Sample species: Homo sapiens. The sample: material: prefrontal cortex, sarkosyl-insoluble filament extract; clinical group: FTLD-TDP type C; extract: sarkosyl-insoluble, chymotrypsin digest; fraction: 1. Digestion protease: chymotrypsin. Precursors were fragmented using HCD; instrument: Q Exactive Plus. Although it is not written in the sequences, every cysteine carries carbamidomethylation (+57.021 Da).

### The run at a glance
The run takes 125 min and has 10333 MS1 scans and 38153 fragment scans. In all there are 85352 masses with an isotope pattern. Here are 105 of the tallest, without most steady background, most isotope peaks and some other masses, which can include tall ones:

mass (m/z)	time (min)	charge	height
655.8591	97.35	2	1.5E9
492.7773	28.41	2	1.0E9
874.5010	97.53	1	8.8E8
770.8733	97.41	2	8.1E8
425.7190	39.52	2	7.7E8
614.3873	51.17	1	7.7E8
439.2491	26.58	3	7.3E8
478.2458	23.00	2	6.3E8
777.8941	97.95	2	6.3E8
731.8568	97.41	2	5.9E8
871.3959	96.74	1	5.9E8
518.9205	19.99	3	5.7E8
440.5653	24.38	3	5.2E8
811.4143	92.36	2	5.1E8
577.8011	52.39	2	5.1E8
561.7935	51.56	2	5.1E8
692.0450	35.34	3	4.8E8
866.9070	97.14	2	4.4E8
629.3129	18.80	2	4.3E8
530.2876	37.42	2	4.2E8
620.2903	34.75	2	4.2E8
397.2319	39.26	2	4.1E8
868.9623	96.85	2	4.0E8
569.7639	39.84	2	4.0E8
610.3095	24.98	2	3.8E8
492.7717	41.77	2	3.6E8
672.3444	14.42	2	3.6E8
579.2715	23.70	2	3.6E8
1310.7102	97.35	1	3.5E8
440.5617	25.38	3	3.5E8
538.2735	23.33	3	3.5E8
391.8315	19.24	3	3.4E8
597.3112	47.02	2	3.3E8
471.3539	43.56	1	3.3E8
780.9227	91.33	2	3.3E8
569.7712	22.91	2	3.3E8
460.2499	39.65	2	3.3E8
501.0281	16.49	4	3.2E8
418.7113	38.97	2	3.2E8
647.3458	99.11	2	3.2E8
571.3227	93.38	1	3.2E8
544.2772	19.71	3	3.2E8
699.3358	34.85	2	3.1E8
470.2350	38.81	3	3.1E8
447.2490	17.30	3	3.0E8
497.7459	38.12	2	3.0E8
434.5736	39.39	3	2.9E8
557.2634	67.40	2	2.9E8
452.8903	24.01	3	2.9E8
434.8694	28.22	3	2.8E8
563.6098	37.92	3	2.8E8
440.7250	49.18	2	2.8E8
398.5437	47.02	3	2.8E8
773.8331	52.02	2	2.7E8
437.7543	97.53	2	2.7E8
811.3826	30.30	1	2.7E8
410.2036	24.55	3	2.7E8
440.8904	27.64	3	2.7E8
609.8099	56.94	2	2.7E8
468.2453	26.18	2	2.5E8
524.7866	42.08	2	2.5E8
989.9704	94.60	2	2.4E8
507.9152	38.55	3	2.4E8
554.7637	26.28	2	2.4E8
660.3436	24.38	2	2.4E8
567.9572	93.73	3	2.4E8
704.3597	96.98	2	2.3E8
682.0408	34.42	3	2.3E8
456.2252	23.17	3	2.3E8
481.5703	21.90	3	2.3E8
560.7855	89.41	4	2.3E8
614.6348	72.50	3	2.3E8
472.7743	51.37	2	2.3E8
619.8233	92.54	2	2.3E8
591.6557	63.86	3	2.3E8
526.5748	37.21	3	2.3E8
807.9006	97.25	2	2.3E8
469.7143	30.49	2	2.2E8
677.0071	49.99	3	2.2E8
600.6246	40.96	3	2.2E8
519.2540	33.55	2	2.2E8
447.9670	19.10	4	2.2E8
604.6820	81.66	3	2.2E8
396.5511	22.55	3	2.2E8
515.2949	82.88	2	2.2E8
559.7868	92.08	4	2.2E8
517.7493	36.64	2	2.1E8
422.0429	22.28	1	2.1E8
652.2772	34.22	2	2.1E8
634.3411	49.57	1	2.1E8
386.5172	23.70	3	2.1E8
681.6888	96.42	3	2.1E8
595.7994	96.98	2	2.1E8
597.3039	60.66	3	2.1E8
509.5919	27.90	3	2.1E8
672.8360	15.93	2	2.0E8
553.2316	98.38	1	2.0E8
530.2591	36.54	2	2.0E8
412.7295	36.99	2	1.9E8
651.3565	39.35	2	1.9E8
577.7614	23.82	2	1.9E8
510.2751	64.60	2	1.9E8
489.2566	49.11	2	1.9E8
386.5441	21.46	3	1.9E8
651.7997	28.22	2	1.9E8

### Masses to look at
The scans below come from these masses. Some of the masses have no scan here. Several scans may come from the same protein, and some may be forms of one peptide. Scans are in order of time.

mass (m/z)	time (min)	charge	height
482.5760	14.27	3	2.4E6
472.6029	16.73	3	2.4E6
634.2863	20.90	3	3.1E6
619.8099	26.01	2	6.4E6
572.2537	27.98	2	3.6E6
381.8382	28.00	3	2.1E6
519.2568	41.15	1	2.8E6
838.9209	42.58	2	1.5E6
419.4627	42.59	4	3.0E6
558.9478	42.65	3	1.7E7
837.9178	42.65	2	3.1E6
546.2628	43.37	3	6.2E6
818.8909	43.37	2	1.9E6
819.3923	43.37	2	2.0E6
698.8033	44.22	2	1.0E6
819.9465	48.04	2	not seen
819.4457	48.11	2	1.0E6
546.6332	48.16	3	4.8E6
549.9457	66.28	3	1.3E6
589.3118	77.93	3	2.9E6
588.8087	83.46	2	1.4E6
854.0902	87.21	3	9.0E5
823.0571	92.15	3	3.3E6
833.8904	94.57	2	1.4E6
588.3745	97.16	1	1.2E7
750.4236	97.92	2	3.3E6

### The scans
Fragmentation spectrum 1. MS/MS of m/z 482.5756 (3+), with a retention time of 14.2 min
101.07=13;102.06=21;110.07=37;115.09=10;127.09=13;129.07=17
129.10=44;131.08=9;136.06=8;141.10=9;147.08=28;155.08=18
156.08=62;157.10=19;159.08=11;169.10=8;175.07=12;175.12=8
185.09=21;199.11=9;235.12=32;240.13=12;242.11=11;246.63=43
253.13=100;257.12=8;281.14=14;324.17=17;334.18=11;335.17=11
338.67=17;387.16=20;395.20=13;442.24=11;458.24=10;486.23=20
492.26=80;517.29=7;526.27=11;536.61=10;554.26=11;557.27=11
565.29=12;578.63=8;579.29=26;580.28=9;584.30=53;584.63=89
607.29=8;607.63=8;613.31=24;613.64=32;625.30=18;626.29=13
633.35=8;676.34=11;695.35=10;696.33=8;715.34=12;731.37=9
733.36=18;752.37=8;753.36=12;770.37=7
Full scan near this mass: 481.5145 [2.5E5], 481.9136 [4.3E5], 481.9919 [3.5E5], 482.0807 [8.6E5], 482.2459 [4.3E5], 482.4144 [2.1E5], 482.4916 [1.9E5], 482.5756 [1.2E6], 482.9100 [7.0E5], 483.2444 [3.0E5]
Assignment: QGKEQAAGPSPAAPH
Probability: 0.99
Peaks accounted for:
253.13,y2+
492.26,y5+
156.08,y1+
246.63,y5++
110.07,imm(H)
235.12,y2-H2O+
579.29,y6+
185.09,int PS
102.06,imm(E)
157.10,int PS-CO
155.08,int GP
733.36,y8+
625.30,b6-NH3+
338.67,y7++
129.07,int AG
324.17,y3+
281.14,y6-H2O++
395.20,y4+
127.09,int GP-CO
101.07,a1+
753.36,b8-NH3+
240.13,int PAA
554.26,b5-NH3+
242.11,int GPS
676.34,y7+
695.35,b7-H2O+
141.10,int PA-CO
169.10,int PA
696.33,b7-NH3+
752.37,b8-H2O+
770.37,b8+

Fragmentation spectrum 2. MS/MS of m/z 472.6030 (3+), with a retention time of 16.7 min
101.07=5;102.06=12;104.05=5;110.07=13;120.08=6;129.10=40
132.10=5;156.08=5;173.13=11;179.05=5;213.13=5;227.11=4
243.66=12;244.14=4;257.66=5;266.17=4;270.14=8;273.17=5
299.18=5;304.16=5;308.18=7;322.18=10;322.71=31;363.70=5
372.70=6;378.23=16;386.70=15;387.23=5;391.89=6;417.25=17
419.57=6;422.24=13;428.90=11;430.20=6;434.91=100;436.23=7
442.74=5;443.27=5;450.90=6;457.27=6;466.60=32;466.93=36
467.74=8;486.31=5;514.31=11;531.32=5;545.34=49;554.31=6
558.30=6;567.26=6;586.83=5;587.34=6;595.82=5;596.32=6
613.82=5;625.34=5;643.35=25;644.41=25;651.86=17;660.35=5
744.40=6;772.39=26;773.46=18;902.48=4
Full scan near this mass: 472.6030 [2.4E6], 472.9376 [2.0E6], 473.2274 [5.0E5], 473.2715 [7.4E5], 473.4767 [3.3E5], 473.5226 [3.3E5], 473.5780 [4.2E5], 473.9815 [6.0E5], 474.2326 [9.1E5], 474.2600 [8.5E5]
Assignment: SRKAAEEVKREL
Probability: 0.99
Peaks accounted for:
545.34,y4+
466.93,precursor-NH3+++
466.60,precursor-H2O+++
322.71,y5++
772.39,b7+
644.41,y5+
643.35,b6+
773.46,y6+
417.25,y3+
378.23,y6-H2O++
386.70,b7++
102.06,imm(E)
514.31,b5+
322.18,b6++
436.23,b8++
744.40,a7+
587.34,y10++ isotope
132.10,y1+
213.13,b4-H2O++
625.34,b6-H2O+
486.31,a5+
387.23,y6++
273.17,y4++
257.66,b5++
586.83,y10++
443.27,b4+
442.74,y7-H2O++
902.48,y7+
227.11,b2-NH3+
244.14,b2+

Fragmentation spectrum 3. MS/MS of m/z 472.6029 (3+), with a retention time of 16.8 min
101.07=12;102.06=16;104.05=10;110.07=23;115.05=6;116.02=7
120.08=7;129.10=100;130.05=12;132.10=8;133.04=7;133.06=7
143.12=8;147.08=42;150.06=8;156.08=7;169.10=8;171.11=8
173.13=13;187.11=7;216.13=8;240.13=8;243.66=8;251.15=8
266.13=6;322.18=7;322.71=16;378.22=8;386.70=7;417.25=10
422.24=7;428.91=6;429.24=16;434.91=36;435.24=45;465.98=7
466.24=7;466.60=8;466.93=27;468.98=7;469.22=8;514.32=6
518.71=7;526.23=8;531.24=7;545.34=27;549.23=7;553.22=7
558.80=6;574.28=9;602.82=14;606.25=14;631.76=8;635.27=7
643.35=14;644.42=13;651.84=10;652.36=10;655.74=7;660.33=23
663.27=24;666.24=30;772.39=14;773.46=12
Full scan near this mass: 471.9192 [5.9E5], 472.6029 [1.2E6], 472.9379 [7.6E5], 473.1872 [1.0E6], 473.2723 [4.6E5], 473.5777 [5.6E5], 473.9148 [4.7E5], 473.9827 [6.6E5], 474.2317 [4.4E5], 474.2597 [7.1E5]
Same precursor as scan 2 and at about the same time. The peaks in common include that scan's b7+, b7++, y1+, y3+, y4+, y5+, y5++ and y6+.
Assignment: SRKAAEEVKREL
Probability: 0.99
Peaks accounted for:
545.34,y4+
466.93,precursor-NH3+++
102.06,imm(E)
322.71,y5++
772.39,b7+
643.35,b6+
644.42,y5+
773.46,y6+
417.25,y3+
132.10,y1+
466.60,precursor-H2O+++
378.22,y6-H2O++
322.18,b6++
386.70,b7++
514.32,b5+

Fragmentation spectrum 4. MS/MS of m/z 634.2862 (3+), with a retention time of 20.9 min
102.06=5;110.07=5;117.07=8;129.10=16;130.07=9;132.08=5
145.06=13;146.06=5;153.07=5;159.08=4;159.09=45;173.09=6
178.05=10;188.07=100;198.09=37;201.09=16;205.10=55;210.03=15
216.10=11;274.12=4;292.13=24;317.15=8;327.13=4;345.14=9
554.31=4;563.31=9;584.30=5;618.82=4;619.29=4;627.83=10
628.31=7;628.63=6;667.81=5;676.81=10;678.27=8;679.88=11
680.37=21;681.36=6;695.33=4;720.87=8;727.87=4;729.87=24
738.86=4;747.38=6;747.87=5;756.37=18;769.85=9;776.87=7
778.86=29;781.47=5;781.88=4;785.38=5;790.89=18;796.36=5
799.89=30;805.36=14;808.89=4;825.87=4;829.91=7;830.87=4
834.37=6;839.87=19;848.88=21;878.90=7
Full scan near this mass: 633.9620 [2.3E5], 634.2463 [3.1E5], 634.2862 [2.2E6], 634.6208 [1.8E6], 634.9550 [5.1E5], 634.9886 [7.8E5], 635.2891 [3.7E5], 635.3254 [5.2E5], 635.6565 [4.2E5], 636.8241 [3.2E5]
Assignment: GSAEPTKTRKS[+79.9663]PSSDSW
Probability: 0.90
Peaks accounted for:
205.10,y1+
159.09,imm(W)
198.09,b3-H2O+
799.89,b16-H3PO4++
778.86,y13++
729.87,y13-H3PO4++
292.13,y2+
848.88,b16++
839.87,b16-H2O++
756.37,b15-H3PO4++
201.09,int AE
805.36,b15++
145.06,b2+
216.10,b3+
769.85,y13-H2O++
563.31,b11-H3PO4++
345.14,b4+
117.07,a2+
317.15,a4+
678.27,y6+
878.90,y15++
829.91,y15-H3PO4++
834.37,y14-H2O++
173.09,int AE-CO
796.36,b15-H2O++
102.06,imm(E)
274.12,y2-H2O+
327.13,b4-H2O+
695.33,b13-H2O++
159.08,int SA

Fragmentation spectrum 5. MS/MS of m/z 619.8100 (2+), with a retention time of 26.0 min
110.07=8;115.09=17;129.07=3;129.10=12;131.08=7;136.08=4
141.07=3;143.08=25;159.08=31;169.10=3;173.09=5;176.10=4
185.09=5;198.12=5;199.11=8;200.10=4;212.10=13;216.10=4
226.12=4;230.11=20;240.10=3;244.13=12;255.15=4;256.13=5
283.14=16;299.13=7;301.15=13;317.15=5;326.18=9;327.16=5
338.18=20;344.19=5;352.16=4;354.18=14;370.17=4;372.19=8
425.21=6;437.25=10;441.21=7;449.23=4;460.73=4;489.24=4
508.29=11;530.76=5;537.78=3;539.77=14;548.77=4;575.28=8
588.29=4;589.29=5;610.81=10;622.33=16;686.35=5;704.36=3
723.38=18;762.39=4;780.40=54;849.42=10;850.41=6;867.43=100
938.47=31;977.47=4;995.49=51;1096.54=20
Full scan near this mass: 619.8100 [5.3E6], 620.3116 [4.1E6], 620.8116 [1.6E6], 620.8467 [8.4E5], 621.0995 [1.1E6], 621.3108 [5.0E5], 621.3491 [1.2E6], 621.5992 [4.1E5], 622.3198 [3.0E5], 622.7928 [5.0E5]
Assignment: AATGASGTNAVRY
Probability: 0.99
Peaks accounted for:
867.43,y8+
780.40,y7+
995.49,y10+
938.47,y9+
159.08,int TG
143.08,b2+
1096.54,y11+
230.11,int ATG
338.18,y2+
723.38,y6+
115.09,a2+
622.33,y5+
283.14,b4-H2O+
354.18,b5-H2O+
539.77,y11-H2O++
212.10,int ATG-H2O
301.15,b4+
244.13,b3+
508.29,y4+
437.25,y3+
849.42,y8-H2O+
372.19,b5+
575.28,y12-H2O++
441.21,b6-H2O+
131.08,int TG-CO
425.21,y8-H2O++
850.41,y8-NH3+
344.19,a5+
173.09,int AT
317.15,int TGAS
460.73,y9-H2O++
136.08,imm(Y)
226.12,b3-H2O+
762.39,y7-H2O+
489.24,y10-H2O++
977.47,y10-H2O+
216.10,int TN
548.77,y11++
141.07,int TG-H2O
129.07,int GA

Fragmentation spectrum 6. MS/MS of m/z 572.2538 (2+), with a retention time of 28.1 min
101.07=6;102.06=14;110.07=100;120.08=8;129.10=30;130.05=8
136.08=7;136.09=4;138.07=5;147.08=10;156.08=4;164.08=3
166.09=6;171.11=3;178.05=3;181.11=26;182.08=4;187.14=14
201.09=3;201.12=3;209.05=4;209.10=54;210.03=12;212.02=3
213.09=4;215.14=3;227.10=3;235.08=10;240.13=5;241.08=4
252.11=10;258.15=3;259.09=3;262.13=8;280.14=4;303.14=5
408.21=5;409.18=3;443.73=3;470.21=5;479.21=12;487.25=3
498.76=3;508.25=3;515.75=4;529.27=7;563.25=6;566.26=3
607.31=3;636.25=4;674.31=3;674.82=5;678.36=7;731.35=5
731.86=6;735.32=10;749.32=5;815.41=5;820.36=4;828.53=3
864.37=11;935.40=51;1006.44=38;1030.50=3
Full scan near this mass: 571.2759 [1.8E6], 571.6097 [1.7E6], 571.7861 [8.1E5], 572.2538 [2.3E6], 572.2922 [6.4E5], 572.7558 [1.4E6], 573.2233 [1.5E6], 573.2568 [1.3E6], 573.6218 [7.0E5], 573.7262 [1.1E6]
Assignment: HAAEVCRDW
Probability: 0.99
Peaks accounted for:
110.07,imm(H)
209.10,b2+
935.40,y7+
1006.44,y8+
181.11,a2+
102.06,imm(E)
864.37,y6+
735.32,y5+
262.13,b3-H2O+
563.25,precursor-H2O++
470.21,b8++
280.14,b3+
636.25,y4+
201.09,int AE
409.18,b4+
508.25,b5+

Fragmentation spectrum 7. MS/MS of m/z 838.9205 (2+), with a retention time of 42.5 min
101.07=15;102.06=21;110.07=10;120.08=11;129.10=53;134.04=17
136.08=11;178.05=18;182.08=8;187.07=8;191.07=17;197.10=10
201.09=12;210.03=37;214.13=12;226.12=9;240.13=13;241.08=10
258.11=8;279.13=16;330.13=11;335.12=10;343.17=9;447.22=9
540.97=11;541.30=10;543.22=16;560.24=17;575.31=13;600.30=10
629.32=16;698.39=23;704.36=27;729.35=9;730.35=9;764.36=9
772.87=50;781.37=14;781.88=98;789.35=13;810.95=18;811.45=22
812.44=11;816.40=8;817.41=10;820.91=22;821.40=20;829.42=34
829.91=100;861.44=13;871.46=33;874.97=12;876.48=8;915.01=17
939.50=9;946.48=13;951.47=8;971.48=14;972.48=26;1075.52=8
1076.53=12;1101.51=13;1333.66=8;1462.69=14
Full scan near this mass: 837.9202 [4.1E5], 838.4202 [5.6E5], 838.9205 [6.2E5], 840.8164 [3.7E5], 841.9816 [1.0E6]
Assignment: GREKEELEERASEL at M+2
Probability: 0.90
Peaks accounted for:
829.42,precursor-NH3++
704.36,y6+
972.48,b8+ isotope
102.06,imm(E)
971.48,b8+
946.48,y8+
575.31,y5+
214.13,b2+
197.10,b2-NH3+
600.30,b5+
730.35,b6+ isotope
343.17,b3+
729.35,b6+
1075.52,y9+

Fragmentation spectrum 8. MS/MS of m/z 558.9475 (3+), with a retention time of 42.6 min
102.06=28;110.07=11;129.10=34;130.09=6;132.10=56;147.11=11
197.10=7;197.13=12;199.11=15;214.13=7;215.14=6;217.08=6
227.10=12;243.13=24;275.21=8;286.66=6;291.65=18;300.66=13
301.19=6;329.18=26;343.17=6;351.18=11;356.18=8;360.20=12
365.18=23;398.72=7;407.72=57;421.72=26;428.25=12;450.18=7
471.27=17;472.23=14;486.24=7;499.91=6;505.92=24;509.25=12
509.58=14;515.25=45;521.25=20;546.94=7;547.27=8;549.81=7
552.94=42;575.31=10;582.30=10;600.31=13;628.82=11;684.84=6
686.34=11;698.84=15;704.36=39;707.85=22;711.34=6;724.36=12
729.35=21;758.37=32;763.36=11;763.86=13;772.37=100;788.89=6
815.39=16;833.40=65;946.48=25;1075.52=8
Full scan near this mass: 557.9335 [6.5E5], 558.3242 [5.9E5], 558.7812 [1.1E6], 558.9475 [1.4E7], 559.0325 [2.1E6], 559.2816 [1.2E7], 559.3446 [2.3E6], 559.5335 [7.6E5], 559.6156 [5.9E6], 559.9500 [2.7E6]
Assignment: GREKEELEERASEL
Probability: 0.99
Peaks accounted for:
772.37,b13++
833.40,y7+
132.10,y1+
552.94,precursor-H2O+++
704.36,y6+
102.06,imm(E)
421.72,b7++
946.48,y8+
243.13,y2-H2O+
365.18,b6++
707.85,b12++
729.35,b6+
291.65,b5-H2O++
471.27,b4+
815.39,y7-H2O+
698.84,b12-H2O++
600.31,b5+
763.86,b13-NH3++
300.66,b5++
628.82,b10++
686.34,y6-H2O+
763.36,b13-H2O++
582.30,b5-H2O+
575.31,y5+
356.18,b6-H2O++
1075.52,y9+
197.10,b2-NH3+
486.24,b8++
214.13,b2+
217.08,int SE
711.34,b6-H2O+
343.17,b3+

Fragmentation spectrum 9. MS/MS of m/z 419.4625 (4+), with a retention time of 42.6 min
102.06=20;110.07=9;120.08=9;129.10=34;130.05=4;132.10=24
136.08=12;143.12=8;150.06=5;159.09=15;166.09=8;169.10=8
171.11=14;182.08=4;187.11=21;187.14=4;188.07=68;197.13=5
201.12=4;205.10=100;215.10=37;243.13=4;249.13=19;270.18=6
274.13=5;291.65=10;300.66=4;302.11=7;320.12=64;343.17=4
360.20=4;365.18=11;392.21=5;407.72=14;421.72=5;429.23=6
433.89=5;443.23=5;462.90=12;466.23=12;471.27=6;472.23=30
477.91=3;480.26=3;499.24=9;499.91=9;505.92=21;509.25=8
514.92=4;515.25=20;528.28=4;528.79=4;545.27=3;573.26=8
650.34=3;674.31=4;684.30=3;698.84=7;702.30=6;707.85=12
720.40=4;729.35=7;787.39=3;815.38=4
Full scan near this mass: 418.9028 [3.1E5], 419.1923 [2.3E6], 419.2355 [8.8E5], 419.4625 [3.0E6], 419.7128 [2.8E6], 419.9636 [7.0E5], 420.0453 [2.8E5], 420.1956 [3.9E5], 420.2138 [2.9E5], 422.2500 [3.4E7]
Same neutral mass as scan 8, at another charge and at about the same time. Shared peaks include scan 8's b3+, b4+, b5++, b6+, b6++, b7++, b12++ and y1+.
Assignment: GREKEELEERASEL
Probability: 0.99
Peaks accounted for:
472.23,b12+++
132.10,y1+
102.06,imm(E)
515.25,b13+++
707.85,b12++
365.18,b6++
291.65,b5-H2O++
729.35,b6+
698.84,b12-H2O++
471.27,b4+
421.72,b7++
443.23,b11+++
343.17,b3+
300.66,b5++
243.13,y2-H2O+
815.38,y7-H2O+

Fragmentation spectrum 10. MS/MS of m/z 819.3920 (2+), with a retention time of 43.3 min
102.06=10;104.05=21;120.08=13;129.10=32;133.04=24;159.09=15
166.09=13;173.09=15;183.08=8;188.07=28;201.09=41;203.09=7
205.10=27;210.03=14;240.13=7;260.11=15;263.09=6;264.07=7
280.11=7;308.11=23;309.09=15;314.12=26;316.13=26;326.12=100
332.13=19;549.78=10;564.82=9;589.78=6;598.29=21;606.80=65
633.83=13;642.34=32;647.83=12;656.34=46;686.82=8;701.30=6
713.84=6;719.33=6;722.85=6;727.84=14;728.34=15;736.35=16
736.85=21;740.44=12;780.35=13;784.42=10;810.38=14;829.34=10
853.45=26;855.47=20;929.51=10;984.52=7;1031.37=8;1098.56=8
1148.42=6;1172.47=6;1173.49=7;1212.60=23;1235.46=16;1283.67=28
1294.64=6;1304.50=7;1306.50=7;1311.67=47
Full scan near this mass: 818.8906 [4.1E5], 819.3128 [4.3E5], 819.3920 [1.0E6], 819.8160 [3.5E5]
Assignment: KEVRVQDENNVCF at M+1
Probability: 0.99
Peaks accounted for:
326.12,y2+
606.80,b10++
1311.67,b11+
656.34,b11++
1283.67,a11+
133.04,imm(C(cam))
308.11,y2-H2O+
1212.60,b10+
598.29,b10-NH3++
736.85,b12++ isotope
855.47,b7+
736.35,b12++
728.34,b12-NH3++ isotope
260.11,int VC
810.38,precursor-NH3++
727.84,b12-NH3++
166.09,y1+
120.08,imm(F)
740.44,b6+
647.83,b11-NH3++
102.06,imm(E)
549.78,b9++
1098.56,b9+
984.52,b8+
240.13,b2-H2O+
1294.64,b11-NH3+

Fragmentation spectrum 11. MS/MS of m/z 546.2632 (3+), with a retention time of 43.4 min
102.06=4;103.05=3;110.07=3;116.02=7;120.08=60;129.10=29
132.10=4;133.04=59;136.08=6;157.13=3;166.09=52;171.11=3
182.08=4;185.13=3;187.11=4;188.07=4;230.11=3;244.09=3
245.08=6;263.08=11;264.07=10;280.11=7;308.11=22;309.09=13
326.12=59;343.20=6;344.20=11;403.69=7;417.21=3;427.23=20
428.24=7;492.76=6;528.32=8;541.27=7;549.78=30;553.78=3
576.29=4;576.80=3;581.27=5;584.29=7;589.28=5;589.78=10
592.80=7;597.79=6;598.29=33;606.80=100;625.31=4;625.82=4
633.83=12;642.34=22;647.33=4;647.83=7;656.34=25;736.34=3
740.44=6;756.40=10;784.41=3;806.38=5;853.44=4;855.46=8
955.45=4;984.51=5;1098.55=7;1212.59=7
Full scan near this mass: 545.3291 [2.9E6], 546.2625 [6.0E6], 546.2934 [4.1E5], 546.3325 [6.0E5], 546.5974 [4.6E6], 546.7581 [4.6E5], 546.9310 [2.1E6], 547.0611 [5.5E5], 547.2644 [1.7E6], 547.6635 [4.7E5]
Assignment: KEVRVQDENNVCF
Probability: 0.99
Peaks accounted for:
606.80,b10++
120.08,imm(F)
326.12,y2+
133.04,imm(C(cam))
166.09,y1+
598.29,b10-NH3++
549.78,b9++
656.34,b11++
308.11,y2-H2O+
855.46,b7+
647.83,b11-NH3++
1212.59,b10+
541.27,b9-NH3++
1098.55,b9+
428.24,b7++
492.76,b8++
597.79,b10-H2O++
740.44,b6+
245.08,int DE
984.51,b8+
102.06,imm(E)
647.33,b11-H2O++
244.09,int QD
736.34,b12++

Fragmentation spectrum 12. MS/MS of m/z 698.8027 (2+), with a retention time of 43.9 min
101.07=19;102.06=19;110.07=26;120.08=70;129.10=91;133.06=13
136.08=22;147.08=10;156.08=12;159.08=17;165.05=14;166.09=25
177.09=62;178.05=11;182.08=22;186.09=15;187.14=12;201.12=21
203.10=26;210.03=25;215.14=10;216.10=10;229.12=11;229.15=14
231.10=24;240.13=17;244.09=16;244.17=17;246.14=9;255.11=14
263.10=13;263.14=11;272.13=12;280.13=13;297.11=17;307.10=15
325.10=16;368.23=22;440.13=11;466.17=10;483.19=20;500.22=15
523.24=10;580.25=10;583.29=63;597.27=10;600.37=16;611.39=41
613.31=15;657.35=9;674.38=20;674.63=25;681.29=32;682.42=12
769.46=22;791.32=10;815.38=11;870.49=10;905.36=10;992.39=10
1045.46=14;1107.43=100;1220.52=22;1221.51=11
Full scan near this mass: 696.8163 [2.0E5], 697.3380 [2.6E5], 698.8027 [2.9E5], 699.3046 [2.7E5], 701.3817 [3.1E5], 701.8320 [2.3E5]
Assignment: DQERFDNSDLSA
Probability: 0.99
Peaks accounted for:
1107.43,b9+
120.08,imm(F)
177.09,y2+
1220.52,b10+
101.07,imm(Q)
102.06,imm(E)
159.08,y2-H2O+
244.09,b2+
905.36,b7+
992.39,b8+
791.32,b6+
216.10,a2+

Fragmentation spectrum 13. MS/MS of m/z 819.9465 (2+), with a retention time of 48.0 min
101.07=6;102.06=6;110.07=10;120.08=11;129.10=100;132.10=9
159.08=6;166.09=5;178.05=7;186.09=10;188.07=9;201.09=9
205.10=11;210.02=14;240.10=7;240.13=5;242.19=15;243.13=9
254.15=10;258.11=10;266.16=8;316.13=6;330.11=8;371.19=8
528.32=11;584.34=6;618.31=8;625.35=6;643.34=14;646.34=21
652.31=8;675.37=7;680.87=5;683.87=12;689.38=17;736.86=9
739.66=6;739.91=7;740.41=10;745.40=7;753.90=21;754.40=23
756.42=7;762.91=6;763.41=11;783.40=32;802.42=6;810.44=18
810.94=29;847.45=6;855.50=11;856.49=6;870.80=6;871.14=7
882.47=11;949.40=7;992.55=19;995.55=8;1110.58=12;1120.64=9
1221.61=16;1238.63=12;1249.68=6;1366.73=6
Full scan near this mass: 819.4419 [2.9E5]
Assignment: ASLKQDLVHKEQEL at M+1
Probability: 0.99
Peaks accounted for:
783.40,y6+
810.94,precursor-NH3++
754.40,b13++ isotope
753.90,b13++
646.34,y5+
992.55,b9+
810.44,precursor-H2O++
689.38,b12++
1221.61,y10-NH3+
242.19,int LK
643.34,b6+
1110.58,y9+
683.87,y11++
1238.63,y10+
882.47,y7+
855.50,b8+
528.32,b5+
254.15,b3-H2O+
740.41,y12++
110.07,imm(H)
258.11,int EQ
243.13,y2-H2O+
1120.64,b10+
132.10,y1+
995.55,y8+
266.16,int HK
371.19,y3-H2O+
756.42,b7+
240.10,int EQ-H2O
159.08,b2+
625.35,b11++
1366.73,y11+
102.06,imm(E)
1249.68,b11+
101.07,imm(Q)
680.87,b12-NH3++

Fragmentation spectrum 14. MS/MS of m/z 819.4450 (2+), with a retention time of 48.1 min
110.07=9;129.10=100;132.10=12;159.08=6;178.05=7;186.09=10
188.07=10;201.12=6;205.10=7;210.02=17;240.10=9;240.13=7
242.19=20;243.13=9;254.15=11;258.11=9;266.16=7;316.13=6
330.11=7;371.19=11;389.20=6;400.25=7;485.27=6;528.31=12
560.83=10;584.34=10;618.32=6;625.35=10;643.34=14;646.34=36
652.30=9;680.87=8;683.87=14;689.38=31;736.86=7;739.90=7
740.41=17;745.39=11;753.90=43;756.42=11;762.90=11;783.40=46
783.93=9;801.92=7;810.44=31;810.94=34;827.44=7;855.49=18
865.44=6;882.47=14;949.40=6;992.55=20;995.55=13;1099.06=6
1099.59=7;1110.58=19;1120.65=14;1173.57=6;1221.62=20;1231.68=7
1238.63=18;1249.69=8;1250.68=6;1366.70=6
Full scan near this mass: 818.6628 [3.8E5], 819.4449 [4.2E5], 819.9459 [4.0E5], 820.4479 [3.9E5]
Assignment: ASLKQDLVHKEQEL
Probability: 0.99
Peaks accounted for:
783.40,y6+
753.90,b13++
646.34,y5+
810.94,precursor-NH3++
810.44,precursor-H2O++
689.38,b12++
242.19,int LK
992.55,b9+
1221.62,y10-NH3+
1110.58,y9+
855.49,b8+
1238.63,y10+
740.41,y12++
683.87,y11++
1120.65,b10+
882.47,y7+
643.34,b6+
995.55,y8+
528.31,b5+
132.10,y1+
371.19,y3-H2O+
254.15,b3-H2O+
756.42,b7+
625.35,b11++
560.83,b10++
240.10,int EQ-H2O
243.13,y2-H2O+
110.07,imm(H)
783.93,y13++
258.11,int EQ
1249.69,b11+
1231.68,b11-H2O+
400.25,b4+
266.16,int HK
485.27,int LKQD
865.44,y7-NH3+
159.08,b2+
389.20,y3+
201.12,int SL

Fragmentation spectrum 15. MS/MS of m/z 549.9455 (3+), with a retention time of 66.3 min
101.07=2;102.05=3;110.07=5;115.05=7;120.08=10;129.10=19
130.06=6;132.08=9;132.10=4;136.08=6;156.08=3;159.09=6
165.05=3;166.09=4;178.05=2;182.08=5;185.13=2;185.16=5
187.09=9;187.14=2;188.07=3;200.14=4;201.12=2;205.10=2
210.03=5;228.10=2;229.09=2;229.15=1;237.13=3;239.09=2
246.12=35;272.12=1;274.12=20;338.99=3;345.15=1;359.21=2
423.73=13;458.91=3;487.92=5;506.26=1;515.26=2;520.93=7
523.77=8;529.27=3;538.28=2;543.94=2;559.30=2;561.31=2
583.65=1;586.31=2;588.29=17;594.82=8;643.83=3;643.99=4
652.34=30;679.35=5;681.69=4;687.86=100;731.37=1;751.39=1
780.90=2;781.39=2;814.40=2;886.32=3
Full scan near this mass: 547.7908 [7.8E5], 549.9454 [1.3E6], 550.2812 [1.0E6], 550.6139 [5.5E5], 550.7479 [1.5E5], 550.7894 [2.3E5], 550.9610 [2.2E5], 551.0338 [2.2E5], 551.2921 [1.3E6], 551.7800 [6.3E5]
Assignment: SWAKEAEERSRLW
Probability: 0.99
Peaks accounted for:
687.86,y11++
246.12,a2+
652.34,y10++
274.12,b2+
588.29,y9++
423.73,y6++
187.09,y1-H2O+
523.77,y8++
520.93,y12+++
159.09,imm(W)
679.35,y11-NH3++
200.14,int AK
458.91,y11+++
102.05,imm(E)
643.83,y10-NH3++
543.94,precursor-H2O+++
359.21,y5++
205.10,y1+
515.26,y8-NH3++
780.90,y12++
561.31,y4+
345.15,b3+

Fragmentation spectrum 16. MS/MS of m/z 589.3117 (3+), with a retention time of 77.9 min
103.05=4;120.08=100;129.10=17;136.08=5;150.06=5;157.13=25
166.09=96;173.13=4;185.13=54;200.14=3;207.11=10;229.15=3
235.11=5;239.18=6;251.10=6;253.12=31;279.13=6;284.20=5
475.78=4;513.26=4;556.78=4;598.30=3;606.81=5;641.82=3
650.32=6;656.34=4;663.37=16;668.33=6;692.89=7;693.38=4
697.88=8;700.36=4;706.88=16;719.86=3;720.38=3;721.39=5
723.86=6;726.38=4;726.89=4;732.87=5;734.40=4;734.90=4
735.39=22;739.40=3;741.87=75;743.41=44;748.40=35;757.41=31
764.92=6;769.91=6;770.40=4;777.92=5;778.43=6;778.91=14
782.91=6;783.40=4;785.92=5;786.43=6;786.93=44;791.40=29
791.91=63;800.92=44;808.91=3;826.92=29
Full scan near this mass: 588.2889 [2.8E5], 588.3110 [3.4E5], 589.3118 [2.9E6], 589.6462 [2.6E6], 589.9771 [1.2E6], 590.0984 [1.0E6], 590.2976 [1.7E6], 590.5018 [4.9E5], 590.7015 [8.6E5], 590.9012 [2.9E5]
Assignment: LAVPGARREVFESTSF
Probability: 0.98
Peaks accounted for:
120.08,imm(F)
166.09,y1+
741.87,y13++
185.13,b2+
800.92,b15++
748.40,b14-H2O++
757.41,b14++
253.12,y2+
826.92,y15++
791.40,y14++
157.13,a2+
706.88,b13++
663.37,b12++
697.88,b13-H2O++
732.87,y13-H2O++
284.20,b3+
235.11,y2-H2O+
475.78,b9++

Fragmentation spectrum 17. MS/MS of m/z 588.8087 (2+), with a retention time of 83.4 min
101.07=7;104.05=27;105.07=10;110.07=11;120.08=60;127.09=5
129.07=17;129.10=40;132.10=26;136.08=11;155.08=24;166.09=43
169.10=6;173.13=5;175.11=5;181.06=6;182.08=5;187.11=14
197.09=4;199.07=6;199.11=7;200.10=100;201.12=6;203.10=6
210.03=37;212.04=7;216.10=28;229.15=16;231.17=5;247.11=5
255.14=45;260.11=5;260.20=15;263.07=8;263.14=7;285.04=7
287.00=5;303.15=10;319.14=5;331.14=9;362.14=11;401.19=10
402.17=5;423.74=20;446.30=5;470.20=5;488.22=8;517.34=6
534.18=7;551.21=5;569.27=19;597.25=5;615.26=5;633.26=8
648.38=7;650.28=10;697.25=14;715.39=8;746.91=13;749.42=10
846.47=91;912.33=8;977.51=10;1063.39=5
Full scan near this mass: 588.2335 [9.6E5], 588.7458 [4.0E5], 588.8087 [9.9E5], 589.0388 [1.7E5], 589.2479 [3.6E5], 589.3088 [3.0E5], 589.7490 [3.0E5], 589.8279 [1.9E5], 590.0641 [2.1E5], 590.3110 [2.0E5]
Assignment: AGAMPTMASVKL
Probability: 0.99
Peaks accounted for:
200.10,b3+
846.47,y8+
104.05,imm(M)
132.10,y1+
423.74,y8++
129.07,b2+
260.20,y2+
977.51,y9+
401.19,int AMPT
749.42,y7+
488.22,int PTMAS
101.07,a2+
648.38,y6+
517.34,y5+
260.11,int GAM
446.30,y4+

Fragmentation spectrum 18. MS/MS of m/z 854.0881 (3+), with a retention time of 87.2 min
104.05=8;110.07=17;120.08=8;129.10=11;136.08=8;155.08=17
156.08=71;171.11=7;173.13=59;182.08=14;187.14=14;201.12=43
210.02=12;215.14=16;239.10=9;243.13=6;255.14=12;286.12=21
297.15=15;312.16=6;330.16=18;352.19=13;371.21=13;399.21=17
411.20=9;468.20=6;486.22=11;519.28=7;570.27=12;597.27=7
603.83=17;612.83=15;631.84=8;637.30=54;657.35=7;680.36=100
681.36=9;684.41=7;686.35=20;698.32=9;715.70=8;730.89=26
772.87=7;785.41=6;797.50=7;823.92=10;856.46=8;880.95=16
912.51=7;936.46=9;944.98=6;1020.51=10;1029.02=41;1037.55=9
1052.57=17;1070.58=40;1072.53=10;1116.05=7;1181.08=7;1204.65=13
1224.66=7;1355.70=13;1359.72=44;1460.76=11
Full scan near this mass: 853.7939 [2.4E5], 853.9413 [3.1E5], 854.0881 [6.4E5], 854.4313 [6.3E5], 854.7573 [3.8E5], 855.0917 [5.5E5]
Assignment: SLESSPAQNWTPPQPRTLPSMVH
Probability: 0.99
Peaks accounted for:
680.36,y12++
156.08,y1+
173.13,a2+
1359.72,y12+
201.12,b2+
1029.02,y18++
730.89,y13++
330.16,b3+
110.07,imm(H)
215.14,int TL
880.95,y15++
297.15,int PAQ
187.14,int TL-CO
570.27,y5+
255.14,y2+
1460.76,y13+
486.22,b5-H2O+
1072.53,y19++
823.92,y14++
1037.55,y9+
698.32,int PAQNWT
411.20,int PAQN
936.46,y16-NH3++
104.05,imm(M)
631.84,y11++
1116.05,y20++
519.28,y9++
597.27,int PAQNW
243.13,int LE
944.98,y16++
312.16,b3-H2O+

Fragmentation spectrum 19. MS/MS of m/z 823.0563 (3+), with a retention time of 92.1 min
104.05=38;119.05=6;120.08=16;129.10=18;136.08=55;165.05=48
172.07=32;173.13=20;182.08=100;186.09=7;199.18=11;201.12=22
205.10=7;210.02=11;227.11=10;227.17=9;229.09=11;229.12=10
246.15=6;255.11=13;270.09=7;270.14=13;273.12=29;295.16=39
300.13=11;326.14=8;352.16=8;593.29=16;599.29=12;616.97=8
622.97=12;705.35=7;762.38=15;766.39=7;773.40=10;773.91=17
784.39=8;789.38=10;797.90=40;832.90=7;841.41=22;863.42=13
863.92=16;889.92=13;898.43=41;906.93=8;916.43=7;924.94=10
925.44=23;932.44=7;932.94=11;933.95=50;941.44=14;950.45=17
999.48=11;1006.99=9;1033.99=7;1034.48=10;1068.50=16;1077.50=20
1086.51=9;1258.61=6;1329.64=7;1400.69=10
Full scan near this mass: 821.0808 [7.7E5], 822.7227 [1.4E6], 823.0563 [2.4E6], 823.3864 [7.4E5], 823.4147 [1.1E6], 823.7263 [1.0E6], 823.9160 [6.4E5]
Assignment: GNTPPPQKKEDDFLNNAMSSLY at M+1
Probability: 0.90
Peaks accounted for:
182.08,y1+
136.08,imm(Y)
933.95,b17++
898.43,b16++
295.16,y2+
104.05,imm(M)
172.07,b2+
273.12,b3+
925.44,b17-NH3++
201.12,int SL
841.41,b15++
173.13,int SL-CO
1077.50,b20-H2O++
120.08,imm(F)
255.11,b3-H2O+
889.92,b16-NH3++
300.13,int NNA
999.48,b18++
229.09,int NN
1034.48,b19-NH3++
924.94,b17-H2O++
1086.51,b20++
784.39,b14++
352.16,b4-H2O+
186.09,int NA
1033.99,b19-H2O++
832.90,b15-NH3++

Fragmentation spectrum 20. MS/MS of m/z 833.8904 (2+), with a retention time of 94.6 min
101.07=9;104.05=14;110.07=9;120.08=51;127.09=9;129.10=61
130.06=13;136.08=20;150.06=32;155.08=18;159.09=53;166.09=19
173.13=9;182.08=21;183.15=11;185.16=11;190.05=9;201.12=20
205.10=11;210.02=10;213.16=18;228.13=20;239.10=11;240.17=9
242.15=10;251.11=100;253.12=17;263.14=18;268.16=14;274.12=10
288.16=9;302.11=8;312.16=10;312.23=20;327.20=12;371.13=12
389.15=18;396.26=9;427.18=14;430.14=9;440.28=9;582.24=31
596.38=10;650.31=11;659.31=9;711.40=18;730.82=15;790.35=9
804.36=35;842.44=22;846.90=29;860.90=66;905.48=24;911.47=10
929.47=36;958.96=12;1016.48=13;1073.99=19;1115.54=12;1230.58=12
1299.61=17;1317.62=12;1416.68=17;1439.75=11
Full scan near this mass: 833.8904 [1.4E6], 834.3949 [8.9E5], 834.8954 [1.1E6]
Assignment: GPIKSIDMSWDSVTM
Probability: 0.99
Peaks accounted for:
251.11,y2+
159.09,imm(W)
929.47,b9+
150.06,y1+
842.44,b8+
155.08,b2+
389.15,int SWD
711.40,b7+
1299.61,b12-H2O+
1416.68,b13+
104.05,imm(M)
268.16,b3+
371.13,int SWD-H2O
1230.58,b11+
1317.62,b12+
650.31,b12-H2O++
911.47,b9-H2O+
596.38,b6+
396.26,b4+
659.31,b12++
240.17,a3+
127.09,a2+
288.16,int SVT

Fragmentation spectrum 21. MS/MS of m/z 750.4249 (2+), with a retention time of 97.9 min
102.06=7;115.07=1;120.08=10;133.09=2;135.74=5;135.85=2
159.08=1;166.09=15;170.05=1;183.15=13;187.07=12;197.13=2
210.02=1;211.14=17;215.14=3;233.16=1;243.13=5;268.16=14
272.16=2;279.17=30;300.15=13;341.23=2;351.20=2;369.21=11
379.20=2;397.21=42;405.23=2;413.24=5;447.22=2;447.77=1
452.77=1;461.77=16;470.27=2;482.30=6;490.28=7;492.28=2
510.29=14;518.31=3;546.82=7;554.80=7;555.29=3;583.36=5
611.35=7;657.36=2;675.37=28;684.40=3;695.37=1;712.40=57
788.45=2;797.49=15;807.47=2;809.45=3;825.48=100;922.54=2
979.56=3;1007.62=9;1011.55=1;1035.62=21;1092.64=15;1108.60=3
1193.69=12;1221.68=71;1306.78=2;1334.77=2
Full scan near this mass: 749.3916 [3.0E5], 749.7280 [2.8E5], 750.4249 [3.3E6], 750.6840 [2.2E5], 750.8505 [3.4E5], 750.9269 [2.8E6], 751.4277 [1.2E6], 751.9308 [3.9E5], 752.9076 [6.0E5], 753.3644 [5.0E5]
Assignment: ALREIEIPLGELF
Probability: 0.99
Peaks accounted for:
825.48,b7+
1221.68,b11+
712.40,b6+
397.21,int PLGE
279.17,y2+
675.37,y6+
1035.62,b9+
211.14,int IP
461.77,b8++
1092.64,b10+
166.09,y1+
797.49,a7+
268.16,int PLG
510.29,int PLGEL
300.15,int LGE
183.15,int IP-CO
1193.69,a11+
187.07,int GE
120.08,imm(F)
1007.62,a9+
546.82,b10++
102.06,imm(E)
611.35,b11++
413.24,b7++
243.13,int EI
583.36,b5+
215.14,int EI-CO
518.31,b9++
684.40,a6+
922.54,b8+
807.47,b7-H2O+
788.45,y7+
1334.77,b12+
341.23,b3+
470.27,b4+
657.36,y6-H2O+
447.22,y4-H2O+
159.08,int GE-CO
695.37,b6-NH3+
452.77,b8-H2O++

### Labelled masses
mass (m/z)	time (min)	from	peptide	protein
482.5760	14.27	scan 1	QGKEQAAGPSPAAPH	FBXO41
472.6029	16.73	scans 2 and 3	SRKAAEEVKREL	DPY19L1
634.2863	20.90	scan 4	GSAEPTKTRKS[+79.9663]PSSDSW	ARFGAP1
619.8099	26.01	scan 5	AATGASGTNAVRY	LDHD
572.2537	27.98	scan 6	HAAEVCRDW	FBXO41
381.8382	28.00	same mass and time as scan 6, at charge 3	HAAEVCRDW	FBXO41
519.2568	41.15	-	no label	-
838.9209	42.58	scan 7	GREKEELEERASEL at M+2	FBXO41
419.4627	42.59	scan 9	GREKEELEERASEL	FBXO41
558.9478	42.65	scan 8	GREKEELEERASEL	FBXO41
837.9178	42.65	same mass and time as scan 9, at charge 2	GREKEELEERASEL	FBXO41
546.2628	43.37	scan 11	KEVRVQDENNVCF	ARFGAP1
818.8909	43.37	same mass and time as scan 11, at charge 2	KEVRVQDENNVCF	ARFGAP1
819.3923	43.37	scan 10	KEVRVQDENNVCF at M+1	ARFGAP1
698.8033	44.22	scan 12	DQERFDNSDLSA	PUF60
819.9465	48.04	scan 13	ASLKQDLVHKEQEL at M+1	FBXO41
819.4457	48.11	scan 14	ASLKQDLVHKEQEL	FBXO41
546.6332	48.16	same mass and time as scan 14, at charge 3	ASLKQDLVHKEQEL	FBXO41
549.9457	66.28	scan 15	SWAKEAEERSRLW	LDHD
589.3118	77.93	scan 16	LAVPGARREVFESTSF	FBXO41
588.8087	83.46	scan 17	AGAMPTMASVKL	DPY19L1
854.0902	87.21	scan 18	SLESSPAQNWTPPQPRTLPSMVH	ARFGAP1
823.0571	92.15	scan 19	GNTPPPQKKEDDFLNNAMSSLY at M+1	ARFGAP1
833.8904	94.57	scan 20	GPIKSIDMSWDSVTM	PUF60
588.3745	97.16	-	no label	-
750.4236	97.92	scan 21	ALREIEIPLGELF	FBXO41

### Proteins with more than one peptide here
- Scans 1, 6, 7, 8, 9, 13, 14, 16 and 21: 6 peptides of F-box only protein 41 (FBXO41, Q8TF61). These scans cover residues 74-104, 146-158, 259-272, 284-297 and 571-579 of its 875 residues.
- Scans 2, 3 and 17: 2 peptides of Protein C-mannosyl-transferase DPY19L1 (DPY19L1, Q2PZI1). These scans cover residues 553-564 and 593-604 of its 675 residues.
- Scans 4, 10, 11, 18 and 19: 4 peptides of ADP-ribosylation factor GTPase-activating protein 1 (ARFGAP1, Q8N6T3). These scans cover residues 11-23, 125-147, 187-208 and 333-349 of its 406 residues.
- Scans 5 and 15: 2 peptides of Probable D-lactate dehydrogenase, mitochondrial (LDHD, Q86WU2). These scans cover residues 168-180 and 355-367 of its 507 residues.
- Scans 12 and 20: 2 peptides of Poly(U)-binding-splicing factor PUF60 (PUF60, Q9UHX1). These scans cover residues 153-167 and 548-559 of its 559 residues.